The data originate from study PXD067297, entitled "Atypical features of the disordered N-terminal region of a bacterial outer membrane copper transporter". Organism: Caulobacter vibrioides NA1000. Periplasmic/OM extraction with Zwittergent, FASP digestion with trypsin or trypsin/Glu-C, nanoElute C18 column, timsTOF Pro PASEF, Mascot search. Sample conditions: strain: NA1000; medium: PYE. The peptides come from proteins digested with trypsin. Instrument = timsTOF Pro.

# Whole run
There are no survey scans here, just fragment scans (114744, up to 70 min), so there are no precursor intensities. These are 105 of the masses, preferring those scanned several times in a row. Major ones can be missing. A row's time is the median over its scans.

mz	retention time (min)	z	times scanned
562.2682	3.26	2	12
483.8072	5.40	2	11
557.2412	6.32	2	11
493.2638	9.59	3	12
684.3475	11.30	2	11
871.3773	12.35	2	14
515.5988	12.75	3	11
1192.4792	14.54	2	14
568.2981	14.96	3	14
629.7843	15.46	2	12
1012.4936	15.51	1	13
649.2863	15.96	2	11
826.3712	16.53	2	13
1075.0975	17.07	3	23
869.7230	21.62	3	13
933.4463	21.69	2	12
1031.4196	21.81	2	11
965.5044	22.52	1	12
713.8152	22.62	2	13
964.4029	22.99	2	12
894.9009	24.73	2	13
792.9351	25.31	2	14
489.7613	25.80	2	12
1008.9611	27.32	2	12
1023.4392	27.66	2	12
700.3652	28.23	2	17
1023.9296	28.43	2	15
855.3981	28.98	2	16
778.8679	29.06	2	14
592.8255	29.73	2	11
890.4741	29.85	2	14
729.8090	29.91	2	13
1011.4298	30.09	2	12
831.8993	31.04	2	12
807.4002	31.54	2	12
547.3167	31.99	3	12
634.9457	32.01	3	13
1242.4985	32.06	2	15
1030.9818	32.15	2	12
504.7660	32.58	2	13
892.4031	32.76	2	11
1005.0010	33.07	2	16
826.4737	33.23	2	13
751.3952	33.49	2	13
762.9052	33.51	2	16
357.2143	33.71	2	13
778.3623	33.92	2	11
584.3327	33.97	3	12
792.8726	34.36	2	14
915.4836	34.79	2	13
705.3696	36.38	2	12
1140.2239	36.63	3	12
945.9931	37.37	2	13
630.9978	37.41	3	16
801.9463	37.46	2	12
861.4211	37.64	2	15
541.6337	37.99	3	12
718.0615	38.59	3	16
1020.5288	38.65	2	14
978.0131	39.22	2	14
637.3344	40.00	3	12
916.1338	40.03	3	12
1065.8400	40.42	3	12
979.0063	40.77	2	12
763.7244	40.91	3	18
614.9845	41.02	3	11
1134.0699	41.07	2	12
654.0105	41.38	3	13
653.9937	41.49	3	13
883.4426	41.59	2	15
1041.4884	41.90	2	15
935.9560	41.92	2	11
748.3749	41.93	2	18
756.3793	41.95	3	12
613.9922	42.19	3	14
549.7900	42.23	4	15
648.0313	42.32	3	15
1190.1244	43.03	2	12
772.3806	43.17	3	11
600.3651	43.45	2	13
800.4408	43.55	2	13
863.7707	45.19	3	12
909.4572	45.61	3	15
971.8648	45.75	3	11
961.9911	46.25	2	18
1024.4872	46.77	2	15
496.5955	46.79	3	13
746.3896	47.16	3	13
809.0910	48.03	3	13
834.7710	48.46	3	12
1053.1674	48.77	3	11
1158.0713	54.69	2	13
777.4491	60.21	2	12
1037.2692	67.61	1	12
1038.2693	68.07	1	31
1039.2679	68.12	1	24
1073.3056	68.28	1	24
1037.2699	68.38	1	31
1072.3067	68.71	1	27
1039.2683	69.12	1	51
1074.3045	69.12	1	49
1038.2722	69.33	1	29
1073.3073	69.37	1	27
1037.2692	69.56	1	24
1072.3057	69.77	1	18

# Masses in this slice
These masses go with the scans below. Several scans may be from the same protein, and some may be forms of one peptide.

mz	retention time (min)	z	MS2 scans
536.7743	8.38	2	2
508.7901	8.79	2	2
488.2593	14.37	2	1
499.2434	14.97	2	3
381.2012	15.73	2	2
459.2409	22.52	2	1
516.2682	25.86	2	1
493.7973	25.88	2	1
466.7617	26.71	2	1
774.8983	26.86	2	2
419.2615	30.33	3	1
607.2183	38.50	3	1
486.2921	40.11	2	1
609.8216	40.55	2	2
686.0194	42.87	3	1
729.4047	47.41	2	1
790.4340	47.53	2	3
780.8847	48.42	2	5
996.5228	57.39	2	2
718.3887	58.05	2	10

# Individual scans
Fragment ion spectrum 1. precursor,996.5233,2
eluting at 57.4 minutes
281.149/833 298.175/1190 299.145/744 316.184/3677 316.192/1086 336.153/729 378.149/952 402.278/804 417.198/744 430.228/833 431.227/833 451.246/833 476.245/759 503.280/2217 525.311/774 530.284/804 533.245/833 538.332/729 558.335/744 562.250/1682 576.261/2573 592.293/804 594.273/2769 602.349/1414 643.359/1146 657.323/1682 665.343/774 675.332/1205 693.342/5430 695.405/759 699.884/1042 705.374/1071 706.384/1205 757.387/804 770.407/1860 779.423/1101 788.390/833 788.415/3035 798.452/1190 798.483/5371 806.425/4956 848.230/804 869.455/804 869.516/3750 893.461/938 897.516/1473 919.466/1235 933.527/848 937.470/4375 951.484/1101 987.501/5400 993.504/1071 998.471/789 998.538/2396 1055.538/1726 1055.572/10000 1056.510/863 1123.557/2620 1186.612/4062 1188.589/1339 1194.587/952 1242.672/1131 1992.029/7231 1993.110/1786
Peak identities: [(503.280, "y5"), (602.349, "y6"), (798.483, "y8"), (869.516, "y9"), (998.538, "y10"), (1055.572, "y11"), (1186.612, "y12"), (699.884, "y14 2+"), (757.387, "y15 2+"), (316.184, "b3"), (594.273, "b5"), (693.342, "b6"), (806.425, "b7"), (937.470, "b8"), (1194.587, "b11"), (298.175, "b3-H2O"), (576.261, "b5-H2O"), (675.332, "b6-H2O"), (788.415, "b7-H2O"), (919.466, "b8-H2O"), (987.501, "p-H2O 2+"), (1992.029, "p")]
Suggested sequence: TTLYDVLMGEAPVVDAAVK [near certain, 99%]
Protein: Chromosome partitioning protein ParA (parA, B8GW31)

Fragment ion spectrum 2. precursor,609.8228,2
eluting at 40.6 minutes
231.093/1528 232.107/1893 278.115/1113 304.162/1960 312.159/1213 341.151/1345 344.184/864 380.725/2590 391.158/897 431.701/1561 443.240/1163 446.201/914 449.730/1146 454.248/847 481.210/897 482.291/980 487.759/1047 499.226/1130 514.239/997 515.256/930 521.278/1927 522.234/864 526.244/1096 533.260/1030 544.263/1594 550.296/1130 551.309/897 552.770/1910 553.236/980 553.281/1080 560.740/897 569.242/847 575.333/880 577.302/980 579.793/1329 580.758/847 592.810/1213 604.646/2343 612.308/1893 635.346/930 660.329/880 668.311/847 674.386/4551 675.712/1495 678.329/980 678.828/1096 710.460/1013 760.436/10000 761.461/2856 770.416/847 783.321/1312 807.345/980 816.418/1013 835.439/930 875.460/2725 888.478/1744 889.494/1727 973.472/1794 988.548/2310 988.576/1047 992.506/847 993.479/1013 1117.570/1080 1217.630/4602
Peak identities: [(304.162, "y2"), (550.296, "y4"), (760.436, "y6"), (380.725, "y6 2+"), (875.460, "y7"), (988.548, "y8"), (1117.570, "y9"), (231.093, "b2"), (344.184, "b3"), (816.418, "b7")]
Suggested sequence: TELDPLFVER [near certain, 99%]
Protein: Chromosome segregation and condensation protein B scpB (scpB, A0A0H3C850)

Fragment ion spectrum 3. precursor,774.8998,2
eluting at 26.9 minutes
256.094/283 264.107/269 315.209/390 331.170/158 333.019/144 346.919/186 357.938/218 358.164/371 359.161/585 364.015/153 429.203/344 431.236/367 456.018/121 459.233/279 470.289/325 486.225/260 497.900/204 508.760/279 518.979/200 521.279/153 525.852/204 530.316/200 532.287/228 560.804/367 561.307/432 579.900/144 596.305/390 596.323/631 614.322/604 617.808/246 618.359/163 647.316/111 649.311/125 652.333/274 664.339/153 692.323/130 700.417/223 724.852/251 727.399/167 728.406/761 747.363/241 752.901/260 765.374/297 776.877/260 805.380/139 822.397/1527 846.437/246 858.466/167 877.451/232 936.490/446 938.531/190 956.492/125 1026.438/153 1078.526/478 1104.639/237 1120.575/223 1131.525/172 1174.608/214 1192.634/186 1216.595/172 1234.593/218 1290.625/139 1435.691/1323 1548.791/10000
Peak identities: [(664.339, "y6"), (765.374, "y7"), (822.397, "y8"), (532.287, "y10 2+"), (560.804, "y11 2+"), (596.323, "y12 2+"), (1435.691, "y14"), (358.164, "b3"), (429.203, "b4"), (486.225, "b5"), (614.322, "b6"), (727.399, "b7"), (1234.593, "b12"), (617.808, "b12 2+"), (647.316, "y6-NH3"), (747.363, "y7-H2O"), (805.380, "y8-NH3"), (459.233, "y9-H2O 2+"), (1174.608, "y12-NH3"), (652.333, "y13-NH3 2+"), (596.305, "b6-H2O"), (1216.595, "b12-H2O"), (1548.791, "p"), (561.307, "y11 2+ M+1")]
Suggested sequence: LDEAGKLGTSFDAPK [near certain, 99%]
Protein: Molybdopterin-guanine dinucleotide biosynthesis protein A (CCNA_02098, A0A0H3C9I1)

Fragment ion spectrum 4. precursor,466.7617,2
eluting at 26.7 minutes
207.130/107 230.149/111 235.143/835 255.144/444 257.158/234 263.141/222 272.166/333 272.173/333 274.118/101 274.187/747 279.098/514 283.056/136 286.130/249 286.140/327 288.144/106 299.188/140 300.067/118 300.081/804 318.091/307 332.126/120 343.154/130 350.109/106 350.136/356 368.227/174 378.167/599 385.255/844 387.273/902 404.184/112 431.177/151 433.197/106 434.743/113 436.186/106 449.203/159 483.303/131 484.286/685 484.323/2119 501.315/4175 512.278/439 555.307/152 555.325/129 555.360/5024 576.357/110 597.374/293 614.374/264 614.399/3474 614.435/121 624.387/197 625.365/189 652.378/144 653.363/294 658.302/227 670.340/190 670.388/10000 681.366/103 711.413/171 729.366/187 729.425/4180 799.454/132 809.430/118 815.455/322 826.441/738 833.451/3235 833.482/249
Peak identities: [(272.173, "y2"), (385.255, "y3"), (484.323, "y4"), (555.360, "y5"), (670.388, "y6"), (833.451, "y7"), (263.141, "b2"), (378.167, "b3"), (449.203, "b4"), (255.144, "y2-NH3"), (368.227, "y3-NH3"), (652.378, "y6-H2O"), (653.363, "y6-NH3"), (235.143, "a2"), (279.098, "internal YD"), (286.140, "internal DAV"), (350.136, "internal YDA")]
Suggested sequence: VYDAVIPR [near certain, 99%]
Protein: Chromosome partitioning protein ParA (parA, B8GW31)

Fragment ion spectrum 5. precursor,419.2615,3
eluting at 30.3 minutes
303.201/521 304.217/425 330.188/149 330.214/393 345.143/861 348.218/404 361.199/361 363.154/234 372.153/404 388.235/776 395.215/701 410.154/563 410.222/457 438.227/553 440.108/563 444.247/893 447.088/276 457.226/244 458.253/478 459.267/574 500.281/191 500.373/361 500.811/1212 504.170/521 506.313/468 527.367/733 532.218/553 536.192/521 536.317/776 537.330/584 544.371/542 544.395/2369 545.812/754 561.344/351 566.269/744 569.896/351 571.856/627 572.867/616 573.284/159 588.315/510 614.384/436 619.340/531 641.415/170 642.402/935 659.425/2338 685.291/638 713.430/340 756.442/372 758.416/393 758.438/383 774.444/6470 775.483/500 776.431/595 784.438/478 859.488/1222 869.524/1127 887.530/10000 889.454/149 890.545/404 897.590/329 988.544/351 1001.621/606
Peak identities: [(544.395, "y4"), (659.425, "y5"), (330.214, "y5 2+"), (774.444, "y6"), (887.530, "y7"), (500.811, "y8 2+"), (571.856, "y10 2+"), (527.367, "y4-NH3"), (641.415, "y5-H2O"), (642.402, "y5-NH3"), (756.442, "y6-H2O"), (869.524, "y7-H2O"), (457.226, "internal ILDD")]
Suggested sequence: LAAILDDLKKR [near certain, 99%]
Protein: Molybdopterin-guanine dinucleotide biosynthesis protein A (CCNA_02098, A0A0H3C9I1)

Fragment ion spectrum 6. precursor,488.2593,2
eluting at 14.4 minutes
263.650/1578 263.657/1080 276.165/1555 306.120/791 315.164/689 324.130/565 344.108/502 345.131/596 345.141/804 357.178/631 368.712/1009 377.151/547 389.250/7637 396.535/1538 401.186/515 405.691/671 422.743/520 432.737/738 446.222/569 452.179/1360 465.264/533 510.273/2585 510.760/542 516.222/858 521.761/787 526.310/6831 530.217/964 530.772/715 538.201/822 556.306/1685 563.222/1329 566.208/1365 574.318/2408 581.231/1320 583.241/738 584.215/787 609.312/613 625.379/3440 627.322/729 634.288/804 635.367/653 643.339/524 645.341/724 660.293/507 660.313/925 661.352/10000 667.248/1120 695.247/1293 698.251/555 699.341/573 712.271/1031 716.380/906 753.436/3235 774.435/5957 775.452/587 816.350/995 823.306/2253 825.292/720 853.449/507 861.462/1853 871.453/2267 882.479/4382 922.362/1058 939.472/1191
Peak identities: [(574.318, "y5"), (661.352, "y6"), (774.435, "y7"), (861.462, "y8"), (315.164, "b3"), (556.306, "y5-H2O"), (643.339, "y6-H2O"), (345.141, "internal SEQ"), (357.178, "internal EQV")]
Suggested sequence: NSLSEQVAK [near certain, 99%]
Protein: Chromosome partitioning protein ParA (parA, B8GW31)
Apparently also in the isolation window: EMEGHEQVHLTR [z=3] - y2 276.165, y3 389.250, y4 526.310, b5 584.215, y5 625.379, y6 753.436, y7 882.479

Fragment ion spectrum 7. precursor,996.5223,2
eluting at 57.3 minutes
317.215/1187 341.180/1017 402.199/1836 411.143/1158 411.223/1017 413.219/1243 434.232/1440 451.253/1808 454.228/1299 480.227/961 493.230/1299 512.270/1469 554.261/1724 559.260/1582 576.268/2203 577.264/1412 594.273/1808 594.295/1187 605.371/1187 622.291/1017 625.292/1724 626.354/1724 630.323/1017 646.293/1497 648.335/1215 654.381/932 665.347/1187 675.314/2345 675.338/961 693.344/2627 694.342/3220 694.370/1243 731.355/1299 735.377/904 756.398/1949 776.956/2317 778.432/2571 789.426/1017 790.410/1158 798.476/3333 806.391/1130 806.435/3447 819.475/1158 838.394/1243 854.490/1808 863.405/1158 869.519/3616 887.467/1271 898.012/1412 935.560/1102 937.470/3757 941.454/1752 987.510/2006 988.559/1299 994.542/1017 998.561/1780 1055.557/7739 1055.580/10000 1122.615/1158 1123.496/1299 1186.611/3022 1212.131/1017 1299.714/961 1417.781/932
The same precursor as scan 1 and at about the same time. Shared peaks include that scan's b6, b7, b8, y8, y9, y10, y11 and y12.
Peak identities: [(317.215, "y3"), (798.476, "y8"), (869.519, "y9"), (998.561, "y10"), (1055.580, "y11"), (1186.611, "y12"), (1299.714, "y13"), (594.273, "b5"), (693.344, "b6"), (806.435, "b7"), (937.470, "b8"), (576.268, "b5-H2O"), (675.338, "b6-H2O"), (987.510, "p-H2O 2+"), (411.223, "internal PVVD"), (493.230, "internal TLYD")]
Suggested sequence: TTLYDVLMGEAPVVDAAVK [very likely, 90%]
Protein: Chromosome partitioning protein ParA (parA, B8GW31)

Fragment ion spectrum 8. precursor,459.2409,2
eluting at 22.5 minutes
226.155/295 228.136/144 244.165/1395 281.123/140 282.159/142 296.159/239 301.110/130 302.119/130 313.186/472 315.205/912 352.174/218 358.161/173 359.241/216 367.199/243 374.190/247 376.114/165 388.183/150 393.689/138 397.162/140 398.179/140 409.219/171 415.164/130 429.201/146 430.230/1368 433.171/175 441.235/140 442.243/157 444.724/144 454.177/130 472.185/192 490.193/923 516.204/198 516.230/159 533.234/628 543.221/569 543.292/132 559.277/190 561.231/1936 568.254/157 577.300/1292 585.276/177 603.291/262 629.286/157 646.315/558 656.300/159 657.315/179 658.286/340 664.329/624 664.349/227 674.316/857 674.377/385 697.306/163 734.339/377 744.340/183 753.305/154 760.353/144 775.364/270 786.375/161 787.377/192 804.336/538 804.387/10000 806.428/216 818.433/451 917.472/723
Peak identities: [(244.165, "y2"), (315.205, "y3"), (430.230, "y4"), (577.300, "y5"), (664.329, "y6"), (374.190, "y7 2+"), (804.387, "y8"), (674.316, "b7"), (559.277, "y5-H2O"), (646.315, "y6-H2O"), (786.375, "y8-H2O"), (787.377, "y8-NH3"), (393.689, "y8-H2O 2+"), (585.276, "b6-H2O"), (656.300, "b7-H2O"), (226.155, "a3"), (917.472, "p"), (433.171, "internal T(-h2o)SFD")]
Suggested sequence: LGT(-h2o)SFDAPK [likely, 70%]; LGTS(-h2o)FDAPK [long shot, 15%]
Protein: Molybdopterin-guanine dinucleotide biosynthesis protein A (CCNA_02098, A0A0H3C9I1)

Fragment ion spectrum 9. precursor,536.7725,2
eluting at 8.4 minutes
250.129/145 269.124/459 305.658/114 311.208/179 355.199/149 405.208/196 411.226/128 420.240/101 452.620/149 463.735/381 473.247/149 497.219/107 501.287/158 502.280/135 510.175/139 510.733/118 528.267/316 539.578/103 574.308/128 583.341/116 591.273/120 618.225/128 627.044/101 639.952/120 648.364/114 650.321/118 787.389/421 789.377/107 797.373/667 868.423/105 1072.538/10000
Peak identities: [(405.208, "y3"), (591.273, "y5"), (787.389, "y7"), (797.373, "b7"), (463.735, "y8-NH3 2+"), (269.124, "b2-NH3"), (650.321, "b6-H2O"), (528.267, "p-NH3 2+"), (1072.538, "p")]
Suggested sequence: ERPVGEETR [near certain, 99%]
Protein: MerR-family transcriptional regulator (CCNA_01434, A0A0H3C832)

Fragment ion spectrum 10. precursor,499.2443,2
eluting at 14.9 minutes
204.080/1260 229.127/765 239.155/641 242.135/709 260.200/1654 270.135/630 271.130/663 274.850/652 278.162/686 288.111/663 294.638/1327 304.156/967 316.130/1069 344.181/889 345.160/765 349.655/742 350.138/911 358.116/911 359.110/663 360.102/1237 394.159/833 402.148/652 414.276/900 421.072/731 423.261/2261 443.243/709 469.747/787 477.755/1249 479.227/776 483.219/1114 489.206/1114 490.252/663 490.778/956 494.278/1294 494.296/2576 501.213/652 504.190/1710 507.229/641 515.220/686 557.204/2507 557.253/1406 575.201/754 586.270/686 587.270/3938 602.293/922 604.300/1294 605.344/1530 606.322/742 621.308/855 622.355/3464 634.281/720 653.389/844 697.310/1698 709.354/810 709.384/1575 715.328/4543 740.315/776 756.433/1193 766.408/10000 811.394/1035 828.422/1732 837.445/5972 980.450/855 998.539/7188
Peak identities: [(260.200, "y2"), (423.261, "y3"), (494.296, "y4"), (622.355, "y5"), (709.384, "y6"), (766.408, "y7"), (837.445, "y8"), (504.190, "b5"), (358.116, "b4-H2O"), (557.204, "b6-H2O"), (204.080, "a2")]
Suggested sequence: C(cam)AGSQAYLK [near certain, 99%]
Protein: Chromosome partitioning protein ParA (parA, B8GW31)

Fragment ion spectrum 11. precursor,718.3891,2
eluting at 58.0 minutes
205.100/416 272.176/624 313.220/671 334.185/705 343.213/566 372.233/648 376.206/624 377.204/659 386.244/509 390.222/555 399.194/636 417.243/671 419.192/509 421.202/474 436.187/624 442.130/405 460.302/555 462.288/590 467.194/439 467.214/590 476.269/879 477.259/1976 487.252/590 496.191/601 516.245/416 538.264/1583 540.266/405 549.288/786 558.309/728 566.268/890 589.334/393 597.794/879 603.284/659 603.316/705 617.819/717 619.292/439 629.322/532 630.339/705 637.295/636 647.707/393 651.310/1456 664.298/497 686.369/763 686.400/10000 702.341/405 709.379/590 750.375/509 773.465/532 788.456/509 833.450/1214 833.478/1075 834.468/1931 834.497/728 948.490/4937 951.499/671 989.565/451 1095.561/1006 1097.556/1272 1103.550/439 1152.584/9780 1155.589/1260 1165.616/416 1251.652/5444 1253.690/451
Peak identities: [(272.176, "y2"), (476.269, "y4"), (686.400, "y6"), (833.478, "y7"), (417.243, "y7 2+"), (948.490, "y8"), (1095.561, "y9"), (1152.584, "y10"), (1251.652, "y11"), (603.316, "b6"), (750.375, "b7"), (617.819, "y11-NH3 2+"), (709.379, "p-H2O 2+"), (419.192, "internal VGFD"), (467.194, "internal GFDF")]
Suggested sequence: ALVGFDFPLGFPR [near certain, 99%]
Protein: Molybdopterin-guanine dinucleotide biosynthesis protein A (CCNA_02098, A0A0H3C9I1)

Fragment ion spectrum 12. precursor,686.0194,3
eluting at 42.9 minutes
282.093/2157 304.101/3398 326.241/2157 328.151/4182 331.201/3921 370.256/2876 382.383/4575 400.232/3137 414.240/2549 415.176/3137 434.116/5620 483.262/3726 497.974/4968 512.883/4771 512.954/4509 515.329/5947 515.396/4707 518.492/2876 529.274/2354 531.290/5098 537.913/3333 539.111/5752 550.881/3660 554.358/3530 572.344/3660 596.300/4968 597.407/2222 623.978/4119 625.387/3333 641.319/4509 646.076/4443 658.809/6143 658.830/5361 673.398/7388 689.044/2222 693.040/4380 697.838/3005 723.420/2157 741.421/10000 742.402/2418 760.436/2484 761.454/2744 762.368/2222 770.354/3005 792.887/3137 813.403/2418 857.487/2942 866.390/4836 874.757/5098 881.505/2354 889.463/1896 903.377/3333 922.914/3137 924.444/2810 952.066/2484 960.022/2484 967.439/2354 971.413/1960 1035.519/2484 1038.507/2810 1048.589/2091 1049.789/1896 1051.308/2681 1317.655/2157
Peak identities: [(515.329, "y5"), (572.344, "y6"), (673.398, "y7"), (760.436, "y8"), (658.830, "y13 2+"), (326.241, "b3"), (554.358, "b5"), (625.387, "b6")]
Suggested sequence: VLLIDADPQGNC(cam)STGLGIGR [very likely, 90%]
Protein: Chromosome partitioning protein ParA (parA, B8GW31)

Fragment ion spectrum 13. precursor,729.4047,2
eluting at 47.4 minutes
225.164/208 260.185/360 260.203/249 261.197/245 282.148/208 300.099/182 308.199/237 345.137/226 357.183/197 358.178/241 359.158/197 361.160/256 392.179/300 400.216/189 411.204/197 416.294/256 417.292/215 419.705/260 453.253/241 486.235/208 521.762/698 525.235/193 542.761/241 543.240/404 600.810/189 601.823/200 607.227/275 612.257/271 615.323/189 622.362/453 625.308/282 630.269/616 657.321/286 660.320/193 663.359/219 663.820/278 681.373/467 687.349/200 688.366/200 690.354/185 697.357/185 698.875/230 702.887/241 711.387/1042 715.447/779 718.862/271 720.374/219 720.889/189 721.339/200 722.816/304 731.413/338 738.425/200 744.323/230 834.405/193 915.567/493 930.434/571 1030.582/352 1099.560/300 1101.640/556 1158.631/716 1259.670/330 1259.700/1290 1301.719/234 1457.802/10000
Peak identities: [(416.294, "y4"), (715.447, "y6"), (915.567, "y8"), (1030.582, "y9"), (1101.640, "y10"), (1158.631, "y11"), (1259.700, "y12"), (357.183, "b4"), (543.240, "b6"), (630.269, "b7"), (1099.560, "b11"), (282.148, "b3-H2O"), (525.235, "b6-H2O"), (612.257, "b7-H2O"), (720.889, "p-NH3 2+"), (1457.802, "p")]
Suggested sequence: PTTGADSIWIGVLK [near certain, 99%]
Protein: Molybdopterin-guanine dinucleotide biosynthesis protein A (CCNA_02098, A0A0H3C9I1)

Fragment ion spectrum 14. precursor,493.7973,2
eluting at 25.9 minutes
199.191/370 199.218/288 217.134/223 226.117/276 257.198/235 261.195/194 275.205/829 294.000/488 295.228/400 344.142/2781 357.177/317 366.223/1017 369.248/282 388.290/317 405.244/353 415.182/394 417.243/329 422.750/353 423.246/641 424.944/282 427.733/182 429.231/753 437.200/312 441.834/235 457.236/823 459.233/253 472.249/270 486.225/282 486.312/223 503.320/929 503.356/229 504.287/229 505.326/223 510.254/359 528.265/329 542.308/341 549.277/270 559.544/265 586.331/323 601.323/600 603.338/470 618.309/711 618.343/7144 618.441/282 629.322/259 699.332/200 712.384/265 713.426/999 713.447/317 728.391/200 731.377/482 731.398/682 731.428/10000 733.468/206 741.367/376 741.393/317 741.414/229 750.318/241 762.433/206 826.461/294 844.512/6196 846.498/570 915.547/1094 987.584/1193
Peak identities: [(275.205, "y2"), (388.290, "y3"), (503.320, "y4"), (618.343, "y5"), (731.428, "y6"), (844.512, "y7"), (915.547, "y8"), (369.248, "b4"), (712.384, "b7"), (257.198, "y2-H2O"), (601.323, "y5-NH3"), (344.142, "internal LDD")]
Suggested sequence: AAILDDLKK [near certain, 99%]
Protein: Molybdopterin-guanine dinucleotide biosynthesis protein A (CCNA_02098, A0A0H3C9I1)

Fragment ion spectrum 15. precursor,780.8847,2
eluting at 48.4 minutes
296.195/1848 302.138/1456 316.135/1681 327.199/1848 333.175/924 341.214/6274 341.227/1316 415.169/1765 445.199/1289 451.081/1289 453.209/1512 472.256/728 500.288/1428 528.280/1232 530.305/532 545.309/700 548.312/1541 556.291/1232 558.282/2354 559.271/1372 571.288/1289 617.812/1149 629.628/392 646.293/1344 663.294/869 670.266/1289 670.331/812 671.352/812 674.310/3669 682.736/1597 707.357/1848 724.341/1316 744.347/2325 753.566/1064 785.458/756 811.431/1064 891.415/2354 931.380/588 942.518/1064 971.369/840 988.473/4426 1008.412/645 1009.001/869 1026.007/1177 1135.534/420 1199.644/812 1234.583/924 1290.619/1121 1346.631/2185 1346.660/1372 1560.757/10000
Peak identities: [(341.214, "y3"), (744.347, "y6"), (891.415, "y7"), (988.473, "y8"), (1135.534, "y9"), (1346.631, "y12"), (724.341, "y13 2+"), (1560.757, "p")]
Suggested sequence: LTGGPFPFWGC(cam)PPK [near certain, 99%]
Protein: Molybdopterin-guanine dinucleotide biosynthesis protein A (CCNA_02098, A0A0H3C9I1)

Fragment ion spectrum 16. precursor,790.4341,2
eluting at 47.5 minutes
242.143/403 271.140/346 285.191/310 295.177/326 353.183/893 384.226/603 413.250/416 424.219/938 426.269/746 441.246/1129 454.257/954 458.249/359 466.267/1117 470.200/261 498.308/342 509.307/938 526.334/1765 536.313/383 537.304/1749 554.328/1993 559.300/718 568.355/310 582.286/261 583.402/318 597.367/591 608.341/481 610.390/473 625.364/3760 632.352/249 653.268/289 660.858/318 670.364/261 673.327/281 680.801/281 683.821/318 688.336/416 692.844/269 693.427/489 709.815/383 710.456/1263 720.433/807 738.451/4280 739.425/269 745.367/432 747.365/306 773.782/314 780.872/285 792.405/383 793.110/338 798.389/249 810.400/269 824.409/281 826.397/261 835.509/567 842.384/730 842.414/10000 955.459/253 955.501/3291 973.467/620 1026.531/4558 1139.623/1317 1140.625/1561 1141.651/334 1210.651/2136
Peak identities: [(458.249, "y3"), (559.300, "y4"), (688.336, "y5"), (745.367, "y6"), (842.414, "y7"), (955.501, "y8"), (1026.531, "y9"), (1139.623, "y10"), (1210.651, "y11"), (441.246, "b5"), (554.328, "b6"), (625.364, "b7"), (738.451, "b8"), (835.509, "b9"), (824.409, "y7-H2O"), (660.858, "y12-H2O 2+"), (353.183, "b4-NH3"), (424.219, "b5-NH3"), (536.313, "b6-H2O"), (537.304, "b6-NH3"), (608.341, "b7-NH3"), (720.433, "b8-H2O"), (413.250, "a5"), (526.334, "a6"), (597.367, "a7"), (710.456, "a8"), (271.140, "internal AQA"), (384.226, "internal LAQA"), (1140.625, "y10 M+1")]
Suggested sequence: GLAQALALPGETPWR [near certain, 99%]
Protein: Molybdopterin-guanine dinucleotide biosynthesis protein A (CCNA_02098, A0A0H3C9I1)

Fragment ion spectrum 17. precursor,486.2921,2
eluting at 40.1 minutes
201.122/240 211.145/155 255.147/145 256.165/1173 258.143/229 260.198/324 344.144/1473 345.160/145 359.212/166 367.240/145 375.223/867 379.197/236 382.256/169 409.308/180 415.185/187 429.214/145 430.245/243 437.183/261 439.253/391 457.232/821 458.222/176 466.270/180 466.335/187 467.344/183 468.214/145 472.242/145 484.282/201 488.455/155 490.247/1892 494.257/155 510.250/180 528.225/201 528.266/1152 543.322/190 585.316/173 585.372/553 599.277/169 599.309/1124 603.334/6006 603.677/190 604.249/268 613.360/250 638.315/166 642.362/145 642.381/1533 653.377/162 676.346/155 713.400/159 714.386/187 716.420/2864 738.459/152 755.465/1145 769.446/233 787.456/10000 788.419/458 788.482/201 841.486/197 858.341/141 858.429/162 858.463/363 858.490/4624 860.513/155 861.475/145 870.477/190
Compared with scan 5, this peptide measures about 284.19 Da lighter. Moved by the same mass: that scan's y4 to 260.198 (y2 here), y5 to 375.223 (y3 here), y6 to 490.247 (y4 here), y7 to 603.334 (y5 here).
Peak identities: [(260.198, "y2"), (375.223, "y3"), (490.247, "y4"), (603.334, "y5"), (716.420, "y6"), (787.456, "y7"), (858.490, "y8"), (256.165, "b3"), (472.242, "y4-H2O"), (769.446, "y7-H2O"), (344.144, "internal LDD"), (457.232, "internal ILDD")]
Suggested sequence: LAAILDDLK [near certain, 99%]
Protein: Molybdopterin-guanine dinucleotide biosynthesis protein A (CCNA_02098, A0A0H3C9I1)

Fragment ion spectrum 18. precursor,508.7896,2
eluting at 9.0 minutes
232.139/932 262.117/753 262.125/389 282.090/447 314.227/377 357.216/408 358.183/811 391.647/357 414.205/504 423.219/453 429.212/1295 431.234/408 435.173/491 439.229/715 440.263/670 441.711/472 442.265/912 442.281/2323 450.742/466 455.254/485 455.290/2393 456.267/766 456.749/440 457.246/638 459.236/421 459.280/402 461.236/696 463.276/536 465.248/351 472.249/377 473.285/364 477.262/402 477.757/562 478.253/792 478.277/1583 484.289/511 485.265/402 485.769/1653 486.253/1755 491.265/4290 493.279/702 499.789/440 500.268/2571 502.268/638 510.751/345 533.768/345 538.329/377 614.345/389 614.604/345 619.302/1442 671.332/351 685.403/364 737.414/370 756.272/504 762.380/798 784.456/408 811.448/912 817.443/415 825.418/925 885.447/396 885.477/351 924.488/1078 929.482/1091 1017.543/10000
Peak identities: [(461.236, "y5"), (619.302, "y7"), (817.443, "y9"), (455.290, "b5"), (538.329, "b6-H2O"), (499.789, "p-H2O 2+"), (500.268, "p-NH3 2+")]
Suggested sequence: KAVVGTGAADK [very likely, 90%]
Protein: Crossover junction endodeoxyribonuclease RuvC (ruvC, Q9A3G6)

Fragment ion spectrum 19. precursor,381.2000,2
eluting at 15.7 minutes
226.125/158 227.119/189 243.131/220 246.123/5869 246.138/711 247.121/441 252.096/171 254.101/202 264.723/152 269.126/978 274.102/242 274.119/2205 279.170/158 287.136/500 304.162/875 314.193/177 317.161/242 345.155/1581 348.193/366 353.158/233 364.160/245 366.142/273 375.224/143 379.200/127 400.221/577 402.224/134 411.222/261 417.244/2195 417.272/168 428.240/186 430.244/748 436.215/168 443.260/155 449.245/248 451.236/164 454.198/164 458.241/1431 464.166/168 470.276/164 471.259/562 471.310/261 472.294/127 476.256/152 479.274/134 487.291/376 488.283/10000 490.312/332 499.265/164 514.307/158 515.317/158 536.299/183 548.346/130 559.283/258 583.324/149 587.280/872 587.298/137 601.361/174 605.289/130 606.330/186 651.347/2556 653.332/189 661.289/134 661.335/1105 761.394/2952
Peak identities: [(304.162, "y2"), (417.244, "y3"), (488.283, "y4"), (274.119, "b3"), (345.155, "b4"), (458.241, "b5"), (587.280, "b6"), (287.136, "y2-NH3"), (400.221, "y3-NH3"), (470.276, "y4-H2O"), (471.259, "y4-NH3"), (246.123, "a3"), (317.161, "a4"), (430.244, "a5"), (559.283, "a6"), (761.394, "p"), (243.131, "internal LE")]
Suggested sequence: MAAALER [likely, 75%]; none of these [long shot, 25%]
Protein: 3'-5' exonuclease (CA606_07360, A0A290MRT6), if the peptide is right

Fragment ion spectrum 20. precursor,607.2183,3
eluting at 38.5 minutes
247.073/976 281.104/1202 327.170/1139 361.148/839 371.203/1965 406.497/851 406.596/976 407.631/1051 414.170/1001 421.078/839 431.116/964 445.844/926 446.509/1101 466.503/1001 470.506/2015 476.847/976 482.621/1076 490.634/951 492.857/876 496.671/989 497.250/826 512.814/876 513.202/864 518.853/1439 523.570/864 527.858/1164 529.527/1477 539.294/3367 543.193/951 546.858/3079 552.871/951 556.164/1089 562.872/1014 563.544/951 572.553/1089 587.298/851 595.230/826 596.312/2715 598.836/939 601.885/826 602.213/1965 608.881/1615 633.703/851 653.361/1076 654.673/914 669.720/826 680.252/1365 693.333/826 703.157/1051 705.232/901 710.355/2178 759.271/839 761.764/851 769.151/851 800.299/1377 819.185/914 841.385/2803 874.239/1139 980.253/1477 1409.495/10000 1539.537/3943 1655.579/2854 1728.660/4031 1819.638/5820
Peak identities: nothing assigned
Suggested sequence: none found

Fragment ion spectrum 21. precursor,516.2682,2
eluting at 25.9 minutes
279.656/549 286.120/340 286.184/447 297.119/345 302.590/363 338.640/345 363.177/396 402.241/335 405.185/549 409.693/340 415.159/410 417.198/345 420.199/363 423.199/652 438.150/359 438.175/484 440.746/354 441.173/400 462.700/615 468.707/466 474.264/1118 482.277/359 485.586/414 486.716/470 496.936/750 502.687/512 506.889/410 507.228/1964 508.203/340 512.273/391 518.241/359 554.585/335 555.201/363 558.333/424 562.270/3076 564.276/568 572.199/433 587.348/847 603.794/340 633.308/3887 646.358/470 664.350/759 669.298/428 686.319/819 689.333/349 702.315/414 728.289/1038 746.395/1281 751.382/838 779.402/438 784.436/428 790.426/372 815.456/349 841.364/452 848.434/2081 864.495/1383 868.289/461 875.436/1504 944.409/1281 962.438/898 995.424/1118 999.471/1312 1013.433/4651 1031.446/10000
Peak identities: [(402.241, "y4"), (562.270, "y5"), (633.308, "y6"), (746.395, "y7"), (875.436, "y8")]
Suggested sequence: GVELAC(cam)VAGR [near certain, 99%]
Protein: Chromosome segregation and condensation protein B scpB (scpB, A0A0H3C850)

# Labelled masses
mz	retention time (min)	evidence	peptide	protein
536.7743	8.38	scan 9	ERPVGEETR	MerR-family transcriptional regulator (A0A0H3C832)
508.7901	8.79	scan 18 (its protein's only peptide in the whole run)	KAVVGTGAADK	ruvC (rests on one peptide)
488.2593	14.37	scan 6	NSLSEQVAK	parA
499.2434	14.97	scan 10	C(cam)AGSQAYLK	parA
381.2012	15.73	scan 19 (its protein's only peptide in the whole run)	MAAALER (uncertain)	3'-5' exonuclease (A0A290MRT6), if the peptide is right (rests on one peptide)
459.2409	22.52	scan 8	LGT(-h2o)SFDAPK (site uncertain)	Molybdopterin-guanine dinucleotide biosynthesis protein A (A0A0H3C9I1)
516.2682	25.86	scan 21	GVELAC(cam)VAGR	scpB
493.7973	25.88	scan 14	AAILDDLKK	Molybdopterin-guanine dinucleotide biosynthesis protein A (A0A0H3C9I1)
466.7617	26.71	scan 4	VYDAVIPR	parA
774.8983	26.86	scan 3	LDEAGKLGTSFDAPK	Molybdopterin-guanine dinucleotide biosynthesis protein A (A0A0H3C9I1)
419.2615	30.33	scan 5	LAAILDDLKKR	Molybdopterin-guanine dinucleotide biosynthesis protein A (A0A0H3C9I1)
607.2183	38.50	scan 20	not assigned	-
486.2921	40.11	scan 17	LAAILDDLK	Molybdopterin-guanine dinucleotide biosynthesis protein A (A0A0H3C9I1)
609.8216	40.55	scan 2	TELDPLFVER	scpB
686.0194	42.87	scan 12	VLLIDADPQGNC(cam)STGLGIGR	parA
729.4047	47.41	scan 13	PTTGADSIWIGVLK	Molybdopterin-guanine dinucleotide biosynthesis protein A (A0A0H3C9I1)
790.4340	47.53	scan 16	GLAQALALPGETPWR	Molybdopterin-guanine dinucleotide biosynthesis protein A (A0A0H3C9I1)
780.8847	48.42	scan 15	LTGGPFPFWGC(cam)PPK	Molybdopterin-guanine dinucleotide biosynthesis protein A (A0A0H3C9I1)
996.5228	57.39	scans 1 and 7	TTLYDVLMGEAPVVDAAVK	parA
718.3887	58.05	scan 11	ALVGFDFPLGFPR	Molybdopterin-guanine dinucleotide biosynthesis protein A (A0A0H3C9I1)

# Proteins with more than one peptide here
- Scans 1, 4, 6, 7, 10 and 12: 5 peptides of Chromosome partitioning protein ParA (parA, B8GW31). These scans cover residues 38-57, 62-80, 196-204, 214-221 and 242-250 of its 267 residues.
- Scans 2 and 21: 2 peptides of Chromosome segregation and condensation protein B scpB (scpB, A0A0H3C850). These scans cover residues 2-11 and 54-63 of its 221 residues.
- Scans 3, 5, 8, 11, 13, 14, 15, 16 and 17: 9 peptides of Molybdopterin-guanine dinucleotide biosynthesis protein A (CCNA_02098, A0A0H3C9I1). These scans cover residues 19-32, 56-66, 70-97, 128-141 and 264-278 of its 298 residues.